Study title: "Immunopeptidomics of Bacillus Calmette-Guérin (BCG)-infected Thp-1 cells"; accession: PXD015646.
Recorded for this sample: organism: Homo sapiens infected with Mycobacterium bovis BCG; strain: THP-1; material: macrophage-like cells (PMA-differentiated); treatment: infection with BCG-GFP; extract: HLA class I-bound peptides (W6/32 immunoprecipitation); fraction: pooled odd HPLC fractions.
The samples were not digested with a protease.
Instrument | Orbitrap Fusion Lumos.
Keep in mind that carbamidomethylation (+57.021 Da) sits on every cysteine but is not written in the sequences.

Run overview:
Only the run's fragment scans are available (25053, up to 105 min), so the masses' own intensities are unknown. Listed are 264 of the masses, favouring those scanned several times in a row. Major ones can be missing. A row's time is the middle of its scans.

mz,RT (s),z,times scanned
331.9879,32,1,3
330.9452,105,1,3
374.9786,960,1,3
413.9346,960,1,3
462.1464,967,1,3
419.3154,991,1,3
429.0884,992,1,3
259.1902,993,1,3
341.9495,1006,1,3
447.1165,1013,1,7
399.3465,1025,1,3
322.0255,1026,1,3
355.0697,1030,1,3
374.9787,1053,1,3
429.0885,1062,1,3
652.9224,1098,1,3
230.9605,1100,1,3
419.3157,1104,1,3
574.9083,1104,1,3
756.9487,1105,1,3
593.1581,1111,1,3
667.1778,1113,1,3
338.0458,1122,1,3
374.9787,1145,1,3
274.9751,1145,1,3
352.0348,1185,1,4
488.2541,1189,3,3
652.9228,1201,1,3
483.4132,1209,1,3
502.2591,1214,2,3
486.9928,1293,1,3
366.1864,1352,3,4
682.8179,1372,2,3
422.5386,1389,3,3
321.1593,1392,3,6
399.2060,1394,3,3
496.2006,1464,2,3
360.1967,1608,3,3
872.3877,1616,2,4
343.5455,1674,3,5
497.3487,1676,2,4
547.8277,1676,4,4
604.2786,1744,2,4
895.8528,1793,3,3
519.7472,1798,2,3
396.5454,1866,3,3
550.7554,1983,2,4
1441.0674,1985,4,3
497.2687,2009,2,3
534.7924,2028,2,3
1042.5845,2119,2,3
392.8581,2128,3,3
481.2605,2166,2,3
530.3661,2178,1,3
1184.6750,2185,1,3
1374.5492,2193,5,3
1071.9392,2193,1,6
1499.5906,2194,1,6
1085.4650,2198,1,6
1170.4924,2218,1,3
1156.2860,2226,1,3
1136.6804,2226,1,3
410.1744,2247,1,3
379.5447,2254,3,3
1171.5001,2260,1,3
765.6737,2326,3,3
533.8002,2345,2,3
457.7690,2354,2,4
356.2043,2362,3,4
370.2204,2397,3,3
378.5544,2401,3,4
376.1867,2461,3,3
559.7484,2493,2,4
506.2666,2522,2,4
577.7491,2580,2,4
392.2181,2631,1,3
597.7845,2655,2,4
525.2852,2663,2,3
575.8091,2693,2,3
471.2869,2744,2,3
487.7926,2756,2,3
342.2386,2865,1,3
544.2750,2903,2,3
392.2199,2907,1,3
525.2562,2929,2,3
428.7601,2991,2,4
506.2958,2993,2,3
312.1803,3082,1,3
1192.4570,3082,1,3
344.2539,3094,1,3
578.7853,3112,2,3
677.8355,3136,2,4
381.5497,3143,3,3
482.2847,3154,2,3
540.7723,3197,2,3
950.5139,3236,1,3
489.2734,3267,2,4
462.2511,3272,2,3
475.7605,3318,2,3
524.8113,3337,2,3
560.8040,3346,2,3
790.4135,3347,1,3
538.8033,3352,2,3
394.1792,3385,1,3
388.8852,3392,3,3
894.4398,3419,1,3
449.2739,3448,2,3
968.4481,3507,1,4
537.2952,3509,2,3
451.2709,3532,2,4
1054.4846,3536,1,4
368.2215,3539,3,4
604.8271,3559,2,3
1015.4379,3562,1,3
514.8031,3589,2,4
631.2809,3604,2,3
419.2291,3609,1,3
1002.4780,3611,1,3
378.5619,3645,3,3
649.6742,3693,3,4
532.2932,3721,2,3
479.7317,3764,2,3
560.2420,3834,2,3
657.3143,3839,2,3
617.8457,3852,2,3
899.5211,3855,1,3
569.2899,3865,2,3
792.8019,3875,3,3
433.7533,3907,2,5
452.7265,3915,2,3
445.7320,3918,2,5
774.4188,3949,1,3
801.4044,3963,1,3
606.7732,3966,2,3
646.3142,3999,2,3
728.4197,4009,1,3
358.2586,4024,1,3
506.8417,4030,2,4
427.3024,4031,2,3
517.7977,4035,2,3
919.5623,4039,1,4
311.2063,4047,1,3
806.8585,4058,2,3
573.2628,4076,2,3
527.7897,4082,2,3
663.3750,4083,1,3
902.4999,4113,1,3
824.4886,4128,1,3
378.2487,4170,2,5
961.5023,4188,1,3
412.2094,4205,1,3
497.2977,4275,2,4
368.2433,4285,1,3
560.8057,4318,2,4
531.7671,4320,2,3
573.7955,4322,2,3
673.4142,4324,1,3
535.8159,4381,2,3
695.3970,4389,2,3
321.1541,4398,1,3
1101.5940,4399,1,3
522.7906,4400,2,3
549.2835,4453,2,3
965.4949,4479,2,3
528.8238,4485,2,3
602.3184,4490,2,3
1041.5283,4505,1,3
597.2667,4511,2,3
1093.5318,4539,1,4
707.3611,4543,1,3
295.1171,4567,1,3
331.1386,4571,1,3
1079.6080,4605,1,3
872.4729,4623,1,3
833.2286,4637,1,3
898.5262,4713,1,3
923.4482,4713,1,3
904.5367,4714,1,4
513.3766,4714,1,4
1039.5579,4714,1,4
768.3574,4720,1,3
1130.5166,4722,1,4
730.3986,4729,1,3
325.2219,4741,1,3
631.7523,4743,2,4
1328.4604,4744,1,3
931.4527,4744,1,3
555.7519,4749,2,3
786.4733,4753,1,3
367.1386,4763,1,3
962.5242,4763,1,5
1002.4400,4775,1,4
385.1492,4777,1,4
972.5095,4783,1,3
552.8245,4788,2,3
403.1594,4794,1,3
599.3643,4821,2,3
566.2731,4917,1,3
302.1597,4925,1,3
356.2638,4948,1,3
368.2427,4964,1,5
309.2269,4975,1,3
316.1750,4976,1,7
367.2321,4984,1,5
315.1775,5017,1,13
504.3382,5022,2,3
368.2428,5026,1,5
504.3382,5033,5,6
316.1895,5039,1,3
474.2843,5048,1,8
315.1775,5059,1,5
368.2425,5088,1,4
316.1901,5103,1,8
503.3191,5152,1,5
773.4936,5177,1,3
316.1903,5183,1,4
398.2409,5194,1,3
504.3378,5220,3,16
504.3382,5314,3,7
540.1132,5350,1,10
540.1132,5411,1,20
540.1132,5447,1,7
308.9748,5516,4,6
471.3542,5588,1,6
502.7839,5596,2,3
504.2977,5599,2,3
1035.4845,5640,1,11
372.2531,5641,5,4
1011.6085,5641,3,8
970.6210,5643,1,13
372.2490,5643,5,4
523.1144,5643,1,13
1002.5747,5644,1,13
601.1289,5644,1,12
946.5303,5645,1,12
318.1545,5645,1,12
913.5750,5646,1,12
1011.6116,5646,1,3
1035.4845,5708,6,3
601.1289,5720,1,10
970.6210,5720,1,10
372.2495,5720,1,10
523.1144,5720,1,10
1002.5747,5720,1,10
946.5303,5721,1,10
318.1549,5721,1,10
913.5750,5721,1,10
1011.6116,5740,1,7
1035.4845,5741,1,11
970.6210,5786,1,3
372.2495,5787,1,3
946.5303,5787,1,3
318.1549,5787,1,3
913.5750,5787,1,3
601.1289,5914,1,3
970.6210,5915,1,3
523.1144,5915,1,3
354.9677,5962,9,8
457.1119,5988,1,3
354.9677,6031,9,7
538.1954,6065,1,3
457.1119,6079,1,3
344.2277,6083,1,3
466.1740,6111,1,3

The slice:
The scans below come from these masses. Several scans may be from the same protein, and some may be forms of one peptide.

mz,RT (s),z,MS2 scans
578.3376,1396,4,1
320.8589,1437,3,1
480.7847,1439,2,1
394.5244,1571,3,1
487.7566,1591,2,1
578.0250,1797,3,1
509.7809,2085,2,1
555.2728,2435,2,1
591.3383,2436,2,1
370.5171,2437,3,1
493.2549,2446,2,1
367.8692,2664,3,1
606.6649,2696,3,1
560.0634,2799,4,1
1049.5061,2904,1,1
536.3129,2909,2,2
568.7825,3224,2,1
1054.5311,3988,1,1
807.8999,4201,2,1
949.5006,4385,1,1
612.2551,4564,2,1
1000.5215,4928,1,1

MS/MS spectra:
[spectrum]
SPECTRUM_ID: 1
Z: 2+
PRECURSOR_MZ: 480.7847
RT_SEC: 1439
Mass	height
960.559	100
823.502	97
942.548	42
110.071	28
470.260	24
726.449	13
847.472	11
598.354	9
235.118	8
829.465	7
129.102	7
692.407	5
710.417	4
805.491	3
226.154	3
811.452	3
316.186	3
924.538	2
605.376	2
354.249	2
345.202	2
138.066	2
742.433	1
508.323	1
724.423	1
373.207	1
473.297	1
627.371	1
Proposed sequence: HPKKPGPSL
Estimated confidence: 0.99
From: Synergin gamma (SYNRG, Q9UMZ2, Homo sapiens)
Annotated peaks: 960.56 is parent | 823.50 is y8 | 110.07 is imm(H) | 470.26 is y5 | 726.45 is y7 | 598.35 is y6 | 235.12 is b2 | 829.47 is b8 | 805.49 is y8-H2O | 226.15 is int. PK | 811.45 is b8-H2O | 316.19 is y3 | 605.38 is int. PKKPGP | 354.25 is int. PKK | 345.20 is b3-H2O | 742.43 is b7 | 508.32 is int. PKKPG | 724.42 is b7-H2O | 373.21 is y4 | 473.30 is b4-H2O | 627.37 is b6-H2O

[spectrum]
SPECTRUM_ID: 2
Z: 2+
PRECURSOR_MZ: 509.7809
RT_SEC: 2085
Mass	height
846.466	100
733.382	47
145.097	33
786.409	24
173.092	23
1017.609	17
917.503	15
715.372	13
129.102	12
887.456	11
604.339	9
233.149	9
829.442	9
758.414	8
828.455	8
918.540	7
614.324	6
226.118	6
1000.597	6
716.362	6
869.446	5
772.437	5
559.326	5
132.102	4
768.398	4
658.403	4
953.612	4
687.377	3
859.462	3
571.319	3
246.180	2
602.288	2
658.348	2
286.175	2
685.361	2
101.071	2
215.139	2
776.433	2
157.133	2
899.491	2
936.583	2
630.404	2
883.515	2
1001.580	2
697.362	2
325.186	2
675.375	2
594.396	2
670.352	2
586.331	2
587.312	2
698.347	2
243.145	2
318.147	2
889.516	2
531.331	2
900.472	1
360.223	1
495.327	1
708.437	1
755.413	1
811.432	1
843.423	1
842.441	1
Proposed sequence: TAIERSQTL
Estimated confidence: 0.99
From: Protein FAM114A2 (FAM114A2, Q9NRY5, Homo sapiens)
Annotated peaks: 846.47 is y7 | 733.38 is y6 | 145.10 is a2 | 786.41 is b7 | 173.09 is b2 | 917.50 is y8 | 715.37 is y6-H2O | 887.46 is b8 | 604.34 is y5 | 233.15 is y2 | 829.44 is y7-NH3 | 758.41 is a7 | 828.46 is y7-H2O | 716.36 is y6-NH3 | 869.45 is b8-H2O | 132.10 is y1 | 768.40 is b7-H2O | 859.46 is a8 | 571.32 is b5 | 658.35 is b6 | 286.18 is b3 | 101.07 is imm(Q) | 215.14 is y2-H2O | 899.49 is y8-H2O | 586.33 is y5-H2O | 587.31 is y5-NH3 | 900.47 is y8-NH3

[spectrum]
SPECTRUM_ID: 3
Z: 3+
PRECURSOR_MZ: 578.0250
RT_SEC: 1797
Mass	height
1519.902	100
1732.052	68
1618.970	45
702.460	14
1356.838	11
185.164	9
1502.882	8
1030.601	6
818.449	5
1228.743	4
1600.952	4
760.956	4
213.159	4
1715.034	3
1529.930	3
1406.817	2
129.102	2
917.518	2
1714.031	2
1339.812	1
Proposed sequence: IVYKIRAADKRSKAL
Estimated confidence: 0.99
From: ATP synthase F(0) complex subunit j, mitochondrial (ATP5MJ, P56378, Homo sapiens)
Annotated peaks: 1519.90 is y13 | 1732.05 is parent | 1618.97 is y14 | 702.46 is y6 | 1356.84 is y12 | 185.16 is a2 | 1502.88 is y13-NH3 | 1030.60 is b9 | 1228.74 is y11 | 1600.95 is b14 | 213.16 is b2 | 1529.93 is b13 | 1339.81 is y12-NH3

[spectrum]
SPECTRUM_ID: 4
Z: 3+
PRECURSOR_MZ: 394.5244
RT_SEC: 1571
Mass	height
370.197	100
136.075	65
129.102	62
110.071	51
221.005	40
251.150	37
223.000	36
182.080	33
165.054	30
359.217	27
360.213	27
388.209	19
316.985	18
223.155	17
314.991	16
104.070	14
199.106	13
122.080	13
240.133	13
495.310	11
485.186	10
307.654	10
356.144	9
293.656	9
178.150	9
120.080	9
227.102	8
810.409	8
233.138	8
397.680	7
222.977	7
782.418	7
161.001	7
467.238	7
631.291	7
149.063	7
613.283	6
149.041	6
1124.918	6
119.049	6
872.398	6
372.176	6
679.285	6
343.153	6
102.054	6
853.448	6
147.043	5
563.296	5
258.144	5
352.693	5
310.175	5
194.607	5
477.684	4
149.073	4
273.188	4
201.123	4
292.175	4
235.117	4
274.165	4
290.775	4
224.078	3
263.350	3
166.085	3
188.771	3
Proposed sequence: HLHPEEEKY
Estimated confidence: 0.99
From: UBX domain-containing protein 6 (UBXN6, Q9BZV1, Homo sapiens)
Annotated peaks: 370.20 is b3-H2O | 136.08 is imm(Y) | 110.07 is imm(H) | 251.15 is b2 | 182.08 is y1 | 360.21 is a3 | 388.21 is b3 | 223.16 is a2 | 199.11 is int. PE-CO | 240.13 is int. EK-H2O | 485.19 is int. PEEE | 307.65 is b5++ | 356.14 is int. PEE | 227.10 is int. PE | 233.14 is b2-H2O | 397.68 is y6++ | 613.28 is int. PEEEK | 372.18 is b6++ | 679.29 is y5-H2O | 102.05 is imm(E) | 258.14 is int. EK | 310.18 is y2 | 194.61 is b3++ | 235.12 is int. HP

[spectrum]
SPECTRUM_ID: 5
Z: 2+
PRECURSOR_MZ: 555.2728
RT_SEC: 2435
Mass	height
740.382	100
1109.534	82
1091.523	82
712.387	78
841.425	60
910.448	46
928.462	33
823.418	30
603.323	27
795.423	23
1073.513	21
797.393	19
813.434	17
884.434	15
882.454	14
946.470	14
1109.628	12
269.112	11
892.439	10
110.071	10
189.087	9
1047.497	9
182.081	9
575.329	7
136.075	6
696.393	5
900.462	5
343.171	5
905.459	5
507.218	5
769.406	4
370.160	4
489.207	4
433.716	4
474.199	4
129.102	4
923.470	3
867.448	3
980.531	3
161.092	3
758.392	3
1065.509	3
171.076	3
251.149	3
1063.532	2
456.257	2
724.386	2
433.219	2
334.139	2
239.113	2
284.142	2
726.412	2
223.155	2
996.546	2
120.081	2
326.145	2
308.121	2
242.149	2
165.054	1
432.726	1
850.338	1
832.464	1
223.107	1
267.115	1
Proposed sequence: ADRLFHTSY
Estimated confidence: 0.99
From: GPI-anchor transamidase component PIGT (PIGT, Q969N2, Homo sapiens)
Annotated peaks: 740.38 is b6 | 1109.53 is parent | 712.39 is a6 | 841.43 is b7 | 910.45 is b8-H2O | 928.46 is b8 | 823.42 is b7-H2O | 603.32 is b5 | 813.43 is a7 | 269.11 is y2 | 110.07 is imm(H) | 189.09 is int. TS | 182.08 is y1 | 575.33 is a5 | 136.08 is imm(Y) | 900.46 is a8 | 343.17 is b3 | 905.46 is y7-H2O | 507.22 is y4 | 370.16 is y3 | 489.21 is y4-H2O | 923.47 is y7 | 161.09 is int. TS-CO | 171.08 is int. TS-H2O | 456.26 is b4 | 239.11 is int. HT | 120.08 is imm(F) | 326.15 is b3-NH3

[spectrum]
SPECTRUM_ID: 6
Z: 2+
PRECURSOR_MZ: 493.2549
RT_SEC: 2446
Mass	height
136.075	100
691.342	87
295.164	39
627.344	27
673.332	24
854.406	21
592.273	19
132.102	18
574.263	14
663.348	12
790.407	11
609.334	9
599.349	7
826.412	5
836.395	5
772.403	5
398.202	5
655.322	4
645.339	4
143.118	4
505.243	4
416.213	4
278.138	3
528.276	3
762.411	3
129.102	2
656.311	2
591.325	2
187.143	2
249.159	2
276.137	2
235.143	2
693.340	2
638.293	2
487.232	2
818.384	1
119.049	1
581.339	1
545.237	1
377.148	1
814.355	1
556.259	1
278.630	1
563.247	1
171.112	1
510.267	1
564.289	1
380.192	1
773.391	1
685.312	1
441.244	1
Proposed sequence: KM(+15.99)AGTSVYL
Estimated confidence: 0.99
From: L-serine dehydratase/L-threonine deaminase (SDS, P20132, Homo sapiens)
Annotated peaks: 136.08 is imm(Y) | 691.34 is b7 | 295.16 is y2 | 627.34 is b7-CH4SO | 673.33 is b7-H2O | 854.41 is b8 | 592.27 is b6 | 132.10 is y1 | 574.26 is b6-H2O | 663.35 is a7 | 790.41 is b8-CH4SO | 826.41 is a8 | 836.40 is b8-H2O | 505.24 is b5 | 528.28 is b6-CH4SO | 276.14 is b2 | 487.23 is b5-H2O | 377.15 is int. M(+15.99)AGT | 441.24 is b5-CH4SO

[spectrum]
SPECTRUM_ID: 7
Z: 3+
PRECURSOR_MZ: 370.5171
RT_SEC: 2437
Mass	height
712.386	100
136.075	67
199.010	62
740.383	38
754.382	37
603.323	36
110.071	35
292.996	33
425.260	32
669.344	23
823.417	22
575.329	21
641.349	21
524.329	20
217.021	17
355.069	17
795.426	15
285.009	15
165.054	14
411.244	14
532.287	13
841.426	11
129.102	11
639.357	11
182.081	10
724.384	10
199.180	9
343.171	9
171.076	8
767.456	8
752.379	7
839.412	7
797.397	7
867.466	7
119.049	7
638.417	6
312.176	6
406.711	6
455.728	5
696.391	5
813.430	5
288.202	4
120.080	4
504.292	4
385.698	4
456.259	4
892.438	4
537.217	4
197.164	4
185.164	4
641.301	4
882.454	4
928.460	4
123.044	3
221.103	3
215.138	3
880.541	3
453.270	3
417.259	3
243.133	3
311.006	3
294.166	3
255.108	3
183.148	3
The same neutral mass as scan 5, at another charge and at about the same time. Recurring here: scan 5's b3, b4, b5, b6, b7, b8 and y1.
Proposed sequence: ADRLFHTSY
Estimated confidence: 0.99
From: GPI-anchor transamidase component PIGT (PIGT, Q969N2, Homo sapiens)
Annotated peaks: 712.39 is a6 | 136.08 is imm(Y) | 740.38 is b6 | 603.32 is b5 | 110.07 is imm(H) | 823.42 is b7-H2O | 575.33 is a5 | 532.29 is int. DRLF | 841.43 is b7 | 182.08 is y1 | 343.17 is b3 | 455.73 is b8-H2O++ | 813.43 is a7 | 120.08 is imm(F) | 456.26 is b4 | 928.46 is b8 | 417.26 is int. RLF
Likely also present: KLIDDVHRL/3 at m/z 370.22, with 288.20 is y2 | 425.26 is y3 | 524.33 is y4 | 639.36 is y5 | 754.38 is y6 | 867.47 is y7

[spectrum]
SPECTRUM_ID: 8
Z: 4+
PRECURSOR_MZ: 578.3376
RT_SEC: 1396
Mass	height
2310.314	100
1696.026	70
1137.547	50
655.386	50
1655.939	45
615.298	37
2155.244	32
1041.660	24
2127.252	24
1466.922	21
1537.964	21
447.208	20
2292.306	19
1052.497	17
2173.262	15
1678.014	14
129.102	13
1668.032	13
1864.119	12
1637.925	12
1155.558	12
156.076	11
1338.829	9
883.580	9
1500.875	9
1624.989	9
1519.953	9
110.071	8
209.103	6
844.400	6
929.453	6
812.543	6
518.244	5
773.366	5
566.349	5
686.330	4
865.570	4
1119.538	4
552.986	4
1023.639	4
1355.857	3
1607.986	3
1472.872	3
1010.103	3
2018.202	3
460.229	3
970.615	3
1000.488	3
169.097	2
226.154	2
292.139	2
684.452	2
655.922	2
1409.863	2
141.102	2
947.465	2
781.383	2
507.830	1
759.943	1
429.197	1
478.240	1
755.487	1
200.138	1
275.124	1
Proposed sequence: KIRAADKRSKALKASAPAPGHH
Estimated confidence: 0.90
From: ATP synthase F(0) complex subunit j, mitochondrial (ATP5MJ, P56378, Homo sapiens)
Annotated peaks: 2310.31 is parent | 1696.03 is b16 | 655.39 is b6 | 1655.94 is y16 | 615.30 is y6 | 2155.24 is b21 | 2127.25 is a21 | 1466.92 is b13 | 1537.96 is b14 | 447.21 is y4 | 1678.01 is b16-H2O | 1668.03 is a16 | 1864.12 is b18 | 1637.93 is y16-H2O | 156.08 is y1 | 1338.83 is b12 | 1624.99 is b15 | 1519.95 is b14-H2O | 110.07 is imm(H) | 844.40 is y9 | 518.24 is y5 | 773.37 is y8 | 686.33 is y7 | 2018.20 is b20 | 460.23 is int. PAPGH | 169.10 is int. AP | 292.14 is int. PGH | 141.10 is int. AP-CO | 429.20 is y4-H2O | 478.24 is y10-NH3++ | 200.14 is int. KA | 275.12 is y2-H2O

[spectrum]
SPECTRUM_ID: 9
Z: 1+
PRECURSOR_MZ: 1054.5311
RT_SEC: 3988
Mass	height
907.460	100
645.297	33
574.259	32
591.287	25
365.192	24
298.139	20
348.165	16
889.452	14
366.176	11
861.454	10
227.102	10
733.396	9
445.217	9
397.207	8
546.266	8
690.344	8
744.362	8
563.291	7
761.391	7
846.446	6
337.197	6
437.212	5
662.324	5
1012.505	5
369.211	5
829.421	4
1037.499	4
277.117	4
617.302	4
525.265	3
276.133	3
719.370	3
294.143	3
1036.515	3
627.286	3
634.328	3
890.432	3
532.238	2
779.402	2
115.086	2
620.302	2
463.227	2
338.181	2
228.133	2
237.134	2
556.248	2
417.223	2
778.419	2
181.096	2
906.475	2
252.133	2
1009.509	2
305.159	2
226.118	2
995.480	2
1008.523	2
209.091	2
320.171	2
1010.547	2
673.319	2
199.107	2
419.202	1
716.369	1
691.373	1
Proposed sequence: (-17.03)-QPRPEAVQF
Estimated confidence: 0.99
From: Cartilage-associated protein (CRTAP, O75718, Homo sapiens)
Annotated peaks: 645.30 is b6-NH3 | 574.26 is b5-NH3 | 591.29 is b5 | 365.19 is b3 | 298.14 is int. PEA | 889.45 is b8 | 861.45 is a8 | 227.10 is int. PE | 733.40 is a7 | 445.22 is b4-NH3 | 397.21 is int. PEAV | 690.34 is y6 | 744.36 is b7-NH3 | 563.29 is a5 | 761.39 is b7 | 846.45 is y7 | 337.20 is a3 | 662.32 is b6 | 829.42 is y7-NH3 | 1037.50 is parent-NH3 | 525.27 is int. PEAVQ | 276.13 is y2-H2O | 294.14 is y2 | 1036.52 is parent-H2O | 634.33 is a6 | 228.13 is int. VQ | 181.10 is a2 | 209.09 is b2 | 673.32 is y6-NH3 | 199.11 is int. PE-CO

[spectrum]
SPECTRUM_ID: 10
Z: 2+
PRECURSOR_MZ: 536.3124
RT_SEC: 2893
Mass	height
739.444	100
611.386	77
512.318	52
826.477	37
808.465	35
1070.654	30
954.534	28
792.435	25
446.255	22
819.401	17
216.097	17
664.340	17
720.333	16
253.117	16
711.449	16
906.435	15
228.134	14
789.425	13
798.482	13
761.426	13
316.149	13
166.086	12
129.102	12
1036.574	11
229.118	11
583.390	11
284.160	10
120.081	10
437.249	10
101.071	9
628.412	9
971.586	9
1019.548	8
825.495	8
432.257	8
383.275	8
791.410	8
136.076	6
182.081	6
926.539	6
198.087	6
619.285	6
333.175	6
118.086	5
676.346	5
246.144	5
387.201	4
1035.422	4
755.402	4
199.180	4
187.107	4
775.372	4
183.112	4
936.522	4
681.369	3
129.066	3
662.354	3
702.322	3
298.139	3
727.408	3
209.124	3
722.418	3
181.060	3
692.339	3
Proposed sequence: RLLEVQSQV
Estimated confidence: 0.99
From: Protein Hook homolog 3 (HOOK3, Q86VS8, Homo sapiens)
Annotated peaks: 739.44 is b6 | 611.39 is b5 | 512.32 is b4 | 826.48 is b7 | 808.47 is b7-H2O | 954.53 is b8 | 216.10 is int. QS | 711.45 is a6 | 228.13 is y2-H2O | 798.48 is a7 | 316.15 is y3-NH3 | 229.12 is y2-NH3 | 583.39 is a5 | 101.07 is imm(Q) | 383.28 is b3 | 926.54 is a8 | 198.09 is int. QS-H2O | 333.18 is y3 | 118.09 is y1 | 246.14 is y2 | 936.52 is b8-H2O | 722.42 is b6-NH3

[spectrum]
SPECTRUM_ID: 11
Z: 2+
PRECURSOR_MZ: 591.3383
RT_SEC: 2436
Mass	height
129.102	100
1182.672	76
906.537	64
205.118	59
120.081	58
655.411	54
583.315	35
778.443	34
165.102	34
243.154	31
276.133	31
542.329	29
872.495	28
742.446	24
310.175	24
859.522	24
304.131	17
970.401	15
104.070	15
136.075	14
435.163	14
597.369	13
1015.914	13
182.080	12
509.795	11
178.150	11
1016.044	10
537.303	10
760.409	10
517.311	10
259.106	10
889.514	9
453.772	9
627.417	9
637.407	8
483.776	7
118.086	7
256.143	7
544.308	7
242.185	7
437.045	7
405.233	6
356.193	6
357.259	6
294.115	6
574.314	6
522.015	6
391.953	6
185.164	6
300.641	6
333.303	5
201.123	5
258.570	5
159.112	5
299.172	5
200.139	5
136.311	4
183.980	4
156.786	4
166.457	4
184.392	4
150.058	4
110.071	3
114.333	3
Proposed sequence: FQKLQNIKY
Estimated confidence: 0.99
From: Gem-associated protein 5 (GEMIN5, Q8TEQ6, Homo sapiens)
Annotated peaks: 906.54 is y7 | 120.08 is imm(F) | 778.44 is y6 | 276.13 is b2 | 872.50 is b7 | 310.18 is y2 | 136.08 is imm(Y) | 182.08 is y1 | 537.30 is y4 | 517.31 is b4 | 259.11 is b2-NH3 | 889.51 is y7-NH3 | 453.77 is y7++ | 356.19 is int. LQN

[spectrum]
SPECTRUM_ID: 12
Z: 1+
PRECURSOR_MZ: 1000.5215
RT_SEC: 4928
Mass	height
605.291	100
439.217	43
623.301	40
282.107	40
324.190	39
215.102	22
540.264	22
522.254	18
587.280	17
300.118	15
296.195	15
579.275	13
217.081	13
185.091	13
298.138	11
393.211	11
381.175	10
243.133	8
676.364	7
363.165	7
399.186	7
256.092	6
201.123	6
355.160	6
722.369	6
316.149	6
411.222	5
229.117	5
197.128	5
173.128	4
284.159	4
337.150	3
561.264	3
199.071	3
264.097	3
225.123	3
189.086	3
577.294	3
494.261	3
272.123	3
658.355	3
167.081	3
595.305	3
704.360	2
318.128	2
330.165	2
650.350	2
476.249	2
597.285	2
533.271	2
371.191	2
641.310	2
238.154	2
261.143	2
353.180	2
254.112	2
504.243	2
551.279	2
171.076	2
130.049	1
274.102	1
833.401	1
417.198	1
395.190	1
Proposed sequence: (-17.03)-QLVDTTVEL
Estimated confidence: 0.99
From: Splicing factor 3B subunit 1 (SF3B1, O75533, Homo sapiens)
Annotated peaks: 439.22 is b4 | 623.30 is b6-H2O | 324.19 is b3 | 540.26 is b5 | 522.25 is b5-H2O | 300.12 is int. DTT-H2O | 296.20 is a3 | 298.14 is int. VDT-H2O | 243.13 is y2-H2O | 722.37 is b7-H2O | 316.15 is int. VDT | 411.22 is a4 | 197.13 is a2 | 225.12 is b2 | 318.13 is int. DTT | 330.17 is int. TVE | 641.31 is b6 | 261.14 is y2 | 417.20 is int. VDTT

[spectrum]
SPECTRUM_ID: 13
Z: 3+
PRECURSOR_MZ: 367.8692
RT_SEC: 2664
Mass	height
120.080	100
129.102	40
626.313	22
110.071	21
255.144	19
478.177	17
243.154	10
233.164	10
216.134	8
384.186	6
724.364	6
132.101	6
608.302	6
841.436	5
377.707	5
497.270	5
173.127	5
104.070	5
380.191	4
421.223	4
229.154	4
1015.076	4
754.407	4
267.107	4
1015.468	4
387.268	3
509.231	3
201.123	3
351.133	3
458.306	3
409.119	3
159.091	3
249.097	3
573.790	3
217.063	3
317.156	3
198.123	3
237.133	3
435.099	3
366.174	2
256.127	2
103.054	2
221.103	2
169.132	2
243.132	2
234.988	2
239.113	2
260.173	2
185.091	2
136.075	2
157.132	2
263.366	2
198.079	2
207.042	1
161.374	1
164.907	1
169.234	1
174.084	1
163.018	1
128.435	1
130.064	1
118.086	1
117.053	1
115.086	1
Proposed sequence: FLSKELEHV
Estimated confidence: 0.99
From: Filamin A-interacting protein 1-like (FILIP1L, Q4L180, Homo sapiens)
Annotated peaks: 120.08 is imm(F) | 626.31 is y5 | 110.07 is imm(H) | 255.14 is y2 | 233.16 is a2 | 216.13 is int. SK | 384.19 is y3 | 608.30 is y5-H2O | 841.44 is y7 | 377.71 is y6++ | 497.27 is y4 | 173.13 is int. LS-CO | 380.19 is int. LEH | 421.22 is y7++ | 754.41 is y6 | 267.11 is int. EH | 509.23 is int. ELEH | 201.12 is int. LS | 249.10 is int. EH-H2O | 198.12 is int. SK-H2O | 237.13 is y2-H2O | 366.17 is y3-H2O | 243.13 is int. EL | 239.11 is int. EH-CO | 118.09 is y1

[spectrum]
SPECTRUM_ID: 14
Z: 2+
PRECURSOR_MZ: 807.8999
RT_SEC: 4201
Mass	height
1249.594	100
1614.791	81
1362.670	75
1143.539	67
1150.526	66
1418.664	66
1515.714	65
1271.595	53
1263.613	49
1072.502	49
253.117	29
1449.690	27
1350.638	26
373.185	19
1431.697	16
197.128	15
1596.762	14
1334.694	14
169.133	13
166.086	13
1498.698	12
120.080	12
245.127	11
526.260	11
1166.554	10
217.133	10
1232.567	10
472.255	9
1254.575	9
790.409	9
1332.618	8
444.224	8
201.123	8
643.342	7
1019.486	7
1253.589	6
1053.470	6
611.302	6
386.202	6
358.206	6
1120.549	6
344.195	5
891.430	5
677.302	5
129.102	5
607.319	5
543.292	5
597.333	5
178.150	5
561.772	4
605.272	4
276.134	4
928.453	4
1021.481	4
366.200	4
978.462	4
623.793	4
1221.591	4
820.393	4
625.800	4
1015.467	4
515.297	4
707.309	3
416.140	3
Proposed sequence: VPFQAGSRNYELSF
Estimated confidence: 0.99
From: Zinc finger CCCH-type antiviral protein 1 (ZC3HAV1, Q7Z2W4, Homo sapiens)
Annotated peaks: 1249.59 is b11 | 1614.79 is parent | 1362.67 is b12 | 1143.54 is y10 | 1418.66 is y12 | 1515.71 is y13 | 1271.60 is y11 | 1072.50 is y9 | 253.12 is y2 | 1449.69 is b13 | 373.19 is int. PFQ | 1431.70 is b13-H2O | 197.13 is b2 | 169.13 is a2 | 166.09 is y1 | 1498.70 is y13-NH3 | 120.08 is imm(F) | 245.13 is int. PF | 526.26 is b5-NH3 | 217.13 is int. PF-CO | 1232.57 is b11-NH3 | 472.26 is b4 | 1254.58 is y11-NH3 | 444.22 is int. PFQA | 201.12 is int. LS | 1253.59 is y11-H2O | 1120.55 is b10 | 344.20 is b3 | 543.29 is b5 | 276.13 is int. FQ | 928.45 is y7 | 366.20 is y3 | 1221.59 is a11 | 1015.47 is y8 | 515.30 is a5

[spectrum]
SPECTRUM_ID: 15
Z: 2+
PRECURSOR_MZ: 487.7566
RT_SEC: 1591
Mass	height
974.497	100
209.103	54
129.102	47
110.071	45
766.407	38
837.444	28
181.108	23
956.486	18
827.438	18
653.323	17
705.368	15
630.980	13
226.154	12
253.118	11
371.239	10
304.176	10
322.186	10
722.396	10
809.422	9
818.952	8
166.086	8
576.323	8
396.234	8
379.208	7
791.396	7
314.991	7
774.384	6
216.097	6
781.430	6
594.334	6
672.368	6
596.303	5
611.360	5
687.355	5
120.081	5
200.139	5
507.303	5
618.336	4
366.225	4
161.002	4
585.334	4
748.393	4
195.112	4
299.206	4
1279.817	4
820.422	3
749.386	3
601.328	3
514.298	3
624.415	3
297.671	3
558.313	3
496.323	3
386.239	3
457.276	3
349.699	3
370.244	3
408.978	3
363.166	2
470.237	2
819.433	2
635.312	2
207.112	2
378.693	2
Proposed sequence: HAIGKSQSF
Estimated confidence: 0.99
From: Microtubule-associated tumor suppressor 1 (MTUS1, Q9ULD2, Homo sapiens)
Annotated peaks: 974.50 is parent | 209.10 is b2 | 110.07 is imm(H) | 766.41 is y7 | 837.44 is y8 | 181.11 is a2 | 653.32 is y6 | 705.37 is b7-NH3 | 253.12 is y2 | 304.18 is b3-H2O | 322.19 is b3 | 722.40 is b7 | 809.42 is b8 | 166.09 is y1 | 576.32 is b6-H2O | 379.21 is b4 | 216.10 is int. SQ | 781.43 is a8 | 594.33 is b6 | 596.30 is y5 | 120.08 is imm(F) | 507.30 is b5 | 748.39 is y7-H2O | 299.21 is int. IGK | 820.42 is y8-NH3 | 749.39 is y7-NH3 | 297.67 is b6++ | 386.24 is int. IGKS | 370.24 is int. AIGK | 363.17 is y3-H2O | 819.43 is y8-H2O | 635.31 is y6-H2O

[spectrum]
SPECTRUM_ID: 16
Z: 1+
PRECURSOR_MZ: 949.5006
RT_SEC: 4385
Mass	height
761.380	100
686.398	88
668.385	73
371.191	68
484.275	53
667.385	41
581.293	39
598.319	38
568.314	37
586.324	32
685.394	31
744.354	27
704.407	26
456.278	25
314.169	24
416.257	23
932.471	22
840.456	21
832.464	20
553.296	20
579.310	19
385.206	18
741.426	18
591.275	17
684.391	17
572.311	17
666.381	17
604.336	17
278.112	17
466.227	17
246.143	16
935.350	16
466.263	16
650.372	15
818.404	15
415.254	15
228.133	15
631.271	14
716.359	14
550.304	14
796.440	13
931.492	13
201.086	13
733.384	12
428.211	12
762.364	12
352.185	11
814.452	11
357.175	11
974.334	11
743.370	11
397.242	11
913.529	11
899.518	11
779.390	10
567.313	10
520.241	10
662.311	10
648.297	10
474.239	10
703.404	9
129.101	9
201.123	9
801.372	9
Proposed sequence: AVAELNYGL
Estimated confidence: 0.99
From: Transcriptional regulator QRICH1 (QRICH1, Q2TAL8, Homo sapiens)
Annotated peaks: 761.38 is b7 | 371.19 is b4 | 484.28 is b5 | 581.29 is b6-NH3 | 598.32 is b6 | 744.35 is b7-NH3 | 456.28 is a5 | 314.17 is int. AEL | 932.47 is parent-NH3 | 579.31 is y5 | 466.23 is y4 | 466.26 is b5-H2O | 818.40 is b8 | 931.49 is parent-H2O | 733.38 is a7 | 428.21 is int. AELN | 762.36 is y7-NH3 | 352.19 is y3 | 357.18 is int. ELN | 743.37 is b7-H2O | 779.39 is y7 | 520.24 is int. ELNY | 801.37 is b8-NH3

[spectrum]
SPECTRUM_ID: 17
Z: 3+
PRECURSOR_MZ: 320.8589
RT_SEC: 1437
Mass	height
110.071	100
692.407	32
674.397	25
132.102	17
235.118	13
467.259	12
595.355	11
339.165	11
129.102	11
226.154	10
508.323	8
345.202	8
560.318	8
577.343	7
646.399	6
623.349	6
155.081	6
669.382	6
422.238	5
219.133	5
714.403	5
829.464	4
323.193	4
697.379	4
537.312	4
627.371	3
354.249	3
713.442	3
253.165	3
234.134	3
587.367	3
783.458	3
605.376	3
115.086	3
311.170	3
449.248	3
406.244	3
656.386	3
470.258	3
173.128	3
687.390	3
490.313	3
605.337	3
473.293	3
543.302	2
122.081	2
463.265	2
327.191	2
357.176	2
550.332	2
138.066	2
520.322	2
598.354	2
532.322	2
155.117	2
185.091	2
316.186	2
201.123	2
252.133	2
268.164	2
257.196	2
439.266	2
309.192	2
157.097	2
Same neutral mass as scan 1, at another charge and at about the same time. Recurring here: that scan's b2, b8, y3, y5 and y6.
Proposed sequence: HPKKPGPSL
Estimated confidence: 0.99
From: Synergin gamma (SYNRG, Q9UMZ2, Homo sapiens)
Annotated peaks: 110.07 is imm(H) | 132.10 is y1 | 235.12 is b2 | 339.17 is int. PGPS | 508.32 is int. PKKPG | 345.20 is b3-H2O | 219.13 is y2 | 829.46 is b8 | 323.19 is b6++ | 627.37 is b6-H2O | 354.25 is int. PKK | 605.38 is int. PKKPGP | 470.26 is y5 | 473.29 is b4-H2O | 598.35 is y6 | 316.19 is y3 | 201.12 is y2-H2O | 252.13 is int. PGP

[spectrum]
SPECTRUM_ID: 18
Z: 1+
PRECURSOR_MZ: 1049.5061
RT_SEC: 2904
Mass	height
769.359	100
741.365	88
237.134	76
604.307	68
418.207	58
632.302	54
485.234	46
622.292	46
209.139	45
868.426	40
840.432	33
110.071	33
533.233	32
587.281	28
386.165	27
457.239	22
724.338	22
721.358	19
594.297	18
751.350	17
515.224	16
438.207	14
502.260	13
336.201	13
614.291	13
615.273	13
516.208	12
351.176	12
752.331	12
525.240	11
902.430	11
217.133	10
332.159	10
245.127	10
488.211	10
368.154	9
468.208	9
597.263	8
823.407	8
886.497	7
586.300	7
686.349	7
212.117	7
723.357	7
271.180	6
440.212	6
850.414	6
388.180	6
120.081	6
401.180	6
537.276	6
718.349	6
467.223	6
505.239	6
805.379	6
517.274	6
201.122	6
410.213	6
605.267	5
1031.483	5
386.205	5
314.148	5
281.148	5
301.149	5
Proposed sequence: FPSSNVHVY
Estimated confidence: 0.99
From: DnaJ homolog subfamily B member 12 (DNAJB12, Q9NXW2, Homo sapiens)
Annotated peaks: 769.36 is b7 | 741.37 is a7 | 604.31 is a6 | 418.21 is y3 | 632.30 is b6 | 485.23 is int. PSSNV | 622.29 is int. PSSNVH | 868.43 is b8 | 840.43 is a8 | 110.07 is imm(H) | 533.23 is b5 | 386.17 is int. PSSN | 751.35 is b7-H2O | 515.22 is b5-H2O | 438.21 is int. SNVH | 336.20 is int. VHV | 614.29 is b6-H2O | 615.27 is b6-NH3 | 516.21 is b5-NH3 | 351.18 is int. NVH | 752.33 is b7-NH3 | 902.43 is y8 | 217.13 is a2 | 332.16 is b3 | 245.13 is b2 | 850.41 is b8-H2O | 388.18 is int. SSNV | 120.08 is imm(F) | 401.18 is b4-H2O | 718.35 is y6 | 505.24 is a5 | 805.38 is y7 | 517.27 is y4 | 1031.48 is parent-H2O | 281.15 is y2 | 301.15 is int. SNV

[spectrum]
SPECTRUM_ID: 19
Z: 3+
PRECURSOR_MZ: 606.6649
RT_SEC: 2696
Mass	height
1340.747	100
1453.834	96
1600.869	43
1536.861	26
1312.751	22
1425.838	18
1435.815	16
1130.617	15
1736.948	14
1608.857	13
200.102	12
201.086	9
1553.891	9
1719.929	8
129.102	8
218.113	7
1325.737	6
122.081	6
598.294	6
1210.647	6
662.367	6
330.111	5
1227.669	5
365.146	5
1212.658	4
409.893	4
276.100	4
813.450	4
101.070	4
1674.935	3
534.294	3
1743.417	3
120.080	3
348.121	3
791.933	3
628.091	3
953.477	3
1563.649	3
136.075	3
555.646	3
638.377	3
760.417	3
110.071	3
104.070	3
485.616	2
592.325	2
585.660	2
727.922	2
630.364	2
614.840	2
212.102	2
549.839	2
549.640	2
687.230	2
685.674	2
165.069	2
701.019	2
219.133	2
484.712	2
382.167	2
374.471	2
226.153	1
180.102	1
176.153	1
Proposed sequence: KPVSKMRMATPLLM(+15.99)QA
Estimated confidence: 0.90
From: HLA class II histocompatibility antigen gamma chain (CD74, P04233, Homo sapiens)
Annotated peaks: 1340.75 is b12 | 1453.83 is b13 | 1600.87 is b14 | 1536.86 is b14-CH4SO | 1312.75 is a12 | 1425.84 is a13 | 1435.82 is b13-H2O | 1130.62 is b10 | 200.10 is y2-H2O | 201.09 is y2-NH3 | 218.11 is y2 | 1210.65 is b11-NH3 | 662.37 is b12-NH3++ | 1227.67 is b11 | 365.15 is y3 | 276.10 is int. M(+15.99)Q | 101.07 is imm(Q) | 348.12 is y3-NH3 | 791.93 is b14-H2O++ | 226.15 is b2

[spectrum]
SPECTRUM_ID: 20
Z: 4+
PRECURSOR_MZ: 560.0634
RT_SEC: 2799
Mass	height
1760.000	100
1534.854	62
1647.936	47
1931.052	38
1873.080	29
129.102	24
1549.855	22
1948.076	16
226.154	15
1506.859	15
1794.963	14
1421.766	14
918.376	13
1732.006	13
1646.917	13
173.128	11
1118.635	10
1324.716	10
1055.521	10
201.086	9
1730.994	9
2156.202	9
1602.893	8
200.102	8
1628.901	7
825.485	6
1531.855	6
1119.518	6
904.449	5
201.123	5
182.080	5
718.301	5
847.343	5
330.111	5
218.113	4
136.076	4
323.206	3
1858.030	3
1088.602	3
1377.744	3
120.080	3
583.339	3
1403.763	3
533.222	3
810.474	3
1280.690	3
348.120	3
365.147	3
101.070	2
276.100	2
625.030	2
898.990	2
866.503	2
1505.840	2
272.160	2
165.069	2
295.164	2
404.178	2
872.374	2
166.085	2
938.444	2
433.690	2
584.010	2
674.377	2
Against scan 19, the neutral mass is about 419.25 Da heavier. Recurring here: that scan's y2 and y3. Shifted by that mass: that scan's b10 to 1549.86 (b14 here), b11 to 1646.92 (b15 here), b12 to 1760.00 (b16 here), b13 to 1873.08 (b17 here).
Proposed sequence: PKPPKPVSKMRMATPLLM(+15.99)QA
Estimated confidence: 0.90
From: HLA class II histocompatibility antigen gamma chain (CD74, P04233, Homo sapiens)
Annotated peaks: 1760.00 is b16 | 1873.08 is b17 | 1549.86 is b14 | 1948.08 is y18-CH4SO | 226.15 is b2 | 1732.01 is a16 | 1646.92 is b15 | 201.09 is y2-NH3 | 200.10 is y2-H2O | 1628.90 is b15-H2O | 1531.86 is b14-H2O | 218.11 is y2 | 323.21 is b3 | 348.12 is y3-NH3 | 365.15 is y3 | 101.07 is imm(Q) | 625.03 is b17+++

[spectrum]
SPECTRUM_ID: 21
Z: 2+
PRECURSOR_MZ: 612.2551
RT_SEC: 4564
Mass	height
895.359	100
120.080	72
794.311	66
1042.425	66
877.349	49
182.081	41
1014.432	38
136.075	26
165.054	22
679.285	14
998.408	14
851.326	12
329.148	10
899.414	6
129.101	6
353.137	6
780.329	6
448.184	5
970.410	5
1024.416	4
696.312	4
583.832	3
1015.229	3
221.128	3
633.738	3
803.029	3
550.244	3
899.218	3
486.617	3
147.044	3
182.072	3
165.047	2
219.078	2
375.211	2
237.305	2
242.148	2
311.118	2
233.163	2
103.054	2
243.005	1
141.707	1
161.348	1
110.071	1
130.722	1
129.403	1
Proposed sequence: DMRFEDTFY
Estimated confidence: 0.99
From: Lysine-specific demethylase 4C (KDM4C, Q9H3R0, Homo sapiens)
Annotated peaks: 895.36 is b7 | 120.08 is imm(F) | 794.31 is b6 | 1042.43 is b8 | 877.35 is b7-H2O | 182.08 is y1 | 1014.43 is a8 | 136.08 is imm(Y) | 679.29 is b5 | 329.15 is y2 | 448.18 is b7++ | 1024.42 is b8-H2O | 550.24 is b4 | 219.08 is a2

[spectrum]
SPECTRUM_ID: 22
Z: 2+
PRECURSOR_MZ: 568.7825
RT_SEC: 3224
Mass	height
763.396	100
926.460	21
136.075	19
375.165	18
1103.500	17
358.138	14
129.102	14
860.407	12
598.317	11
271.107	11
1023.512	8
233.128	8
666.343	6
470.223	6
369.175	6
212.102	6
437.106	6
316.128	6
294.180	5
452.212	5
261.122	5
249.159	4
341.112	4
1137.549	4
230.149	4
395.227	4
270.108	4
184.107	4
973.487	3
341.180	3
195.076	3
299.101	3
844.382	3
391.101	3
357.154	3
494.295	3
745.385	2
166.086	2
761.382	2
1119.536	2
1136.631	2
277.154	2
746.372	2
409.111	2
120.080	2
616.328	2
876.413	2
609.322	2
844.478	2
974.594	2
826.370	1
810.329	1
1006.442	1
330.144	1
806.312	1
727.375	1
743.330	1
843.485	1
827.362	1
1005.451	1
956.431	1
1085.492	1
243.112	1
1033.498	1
Proposed sequence: YLNDRVDEL
Estimated confidence: 0.90
From: Cytosolic 5'-nucleotidase 3A (NT5C3A, Q9H0P0, Homo sapiens)
Annotated peaks: 136.08 is imm(Y) | 860.41 is y7 | 249.16 is a2 | 973.49 is y8 | 761.38 is b6 | 277.15 is b2 | 746.37 is y6 | 876.41 is b7 | 1005.45 is b8

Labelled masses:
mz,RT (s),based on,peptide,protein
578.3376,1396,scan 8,KIRAADKRSKALKASAPAPGHH,ATP5MJ
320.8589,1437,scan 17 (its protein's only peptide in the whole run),HPKKPGPSL,SYNRG (rests on one peptide)
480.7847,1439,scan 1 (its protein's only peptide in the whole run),HPKKPGPSL,SYNRG (rests on one peptide)
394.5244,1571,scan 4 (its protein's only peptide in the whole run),HLHPEEEKY,UBXN6 (rests on one peptide)
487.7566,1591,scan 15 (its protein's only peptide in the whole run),HAIGKSQSF,MTUS1 (rests on one peptide)
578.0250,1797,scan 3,IVYKIRAADKRSKAL,ATP5MJ
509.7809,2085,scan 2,TAIERSQTL,FAM114A2
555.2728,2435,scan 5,ADRLFHTSY,PIGT
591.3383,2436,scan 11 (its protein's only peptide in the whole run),FQKLQNIKY,GEMIN5 (rests on one peptide)
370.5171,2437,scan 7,ADRLFHTSY,PIGT
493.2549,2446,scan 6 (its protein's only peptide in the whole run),KM(+15.99)AGTSVYL,SDS (rests on one peptide)
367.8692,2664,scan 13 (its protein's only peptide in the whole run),FLSKELEHV,FILIP1L (rests on one peptide)
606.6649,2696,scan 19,KPVSKMRMATPLLM(+15.99)QA,CD74
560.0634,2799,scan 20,PKPPKPVSKMRMATPLLM(+15.99)QA,CD74
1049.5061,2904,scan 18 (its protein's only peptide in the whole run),FPSSNVHVY,DNAJB12 (rests on one peptide)
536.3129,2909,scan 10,RLLEVQSQV,HOOK3
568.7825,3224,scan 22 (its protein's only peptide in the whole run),YLNDRVDEL,NT5C3A (rests on one peptide)
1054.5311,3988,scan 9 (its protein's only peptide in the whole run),(-17.03)-QPRPEAVQF,CRTAP (rests on one peptide)
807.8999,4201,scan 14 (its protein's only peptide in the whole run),VPFQAGSRNYELSF,ZC3HAV1 (rests on one peptide)
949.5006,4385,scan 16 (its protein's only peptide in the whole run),AVAELNYGL,QRICH1 (rests on one peptide)
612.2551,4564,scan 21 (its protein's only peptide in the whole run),DMRFEDTFY,KDM4C (rests on one peptide)
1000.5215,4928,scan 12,(-17.03)-QLVDTTVEL,SF3B1

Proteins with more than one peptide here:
- Scans 3 and 8: 2 peptides of ATP synthase F(0) complex subunit j, mitochondrial (ATP5MJ, P56378, Homo sapiens). These scans cover residues 34-58 of its 58 residues.
- Scans 19 and 20: 2 peptides of HLA class II histocompatibility antigen gamma chain (CD74, P04233, Homo sapiens). These scans cover residues 98-117 of its 296 residues.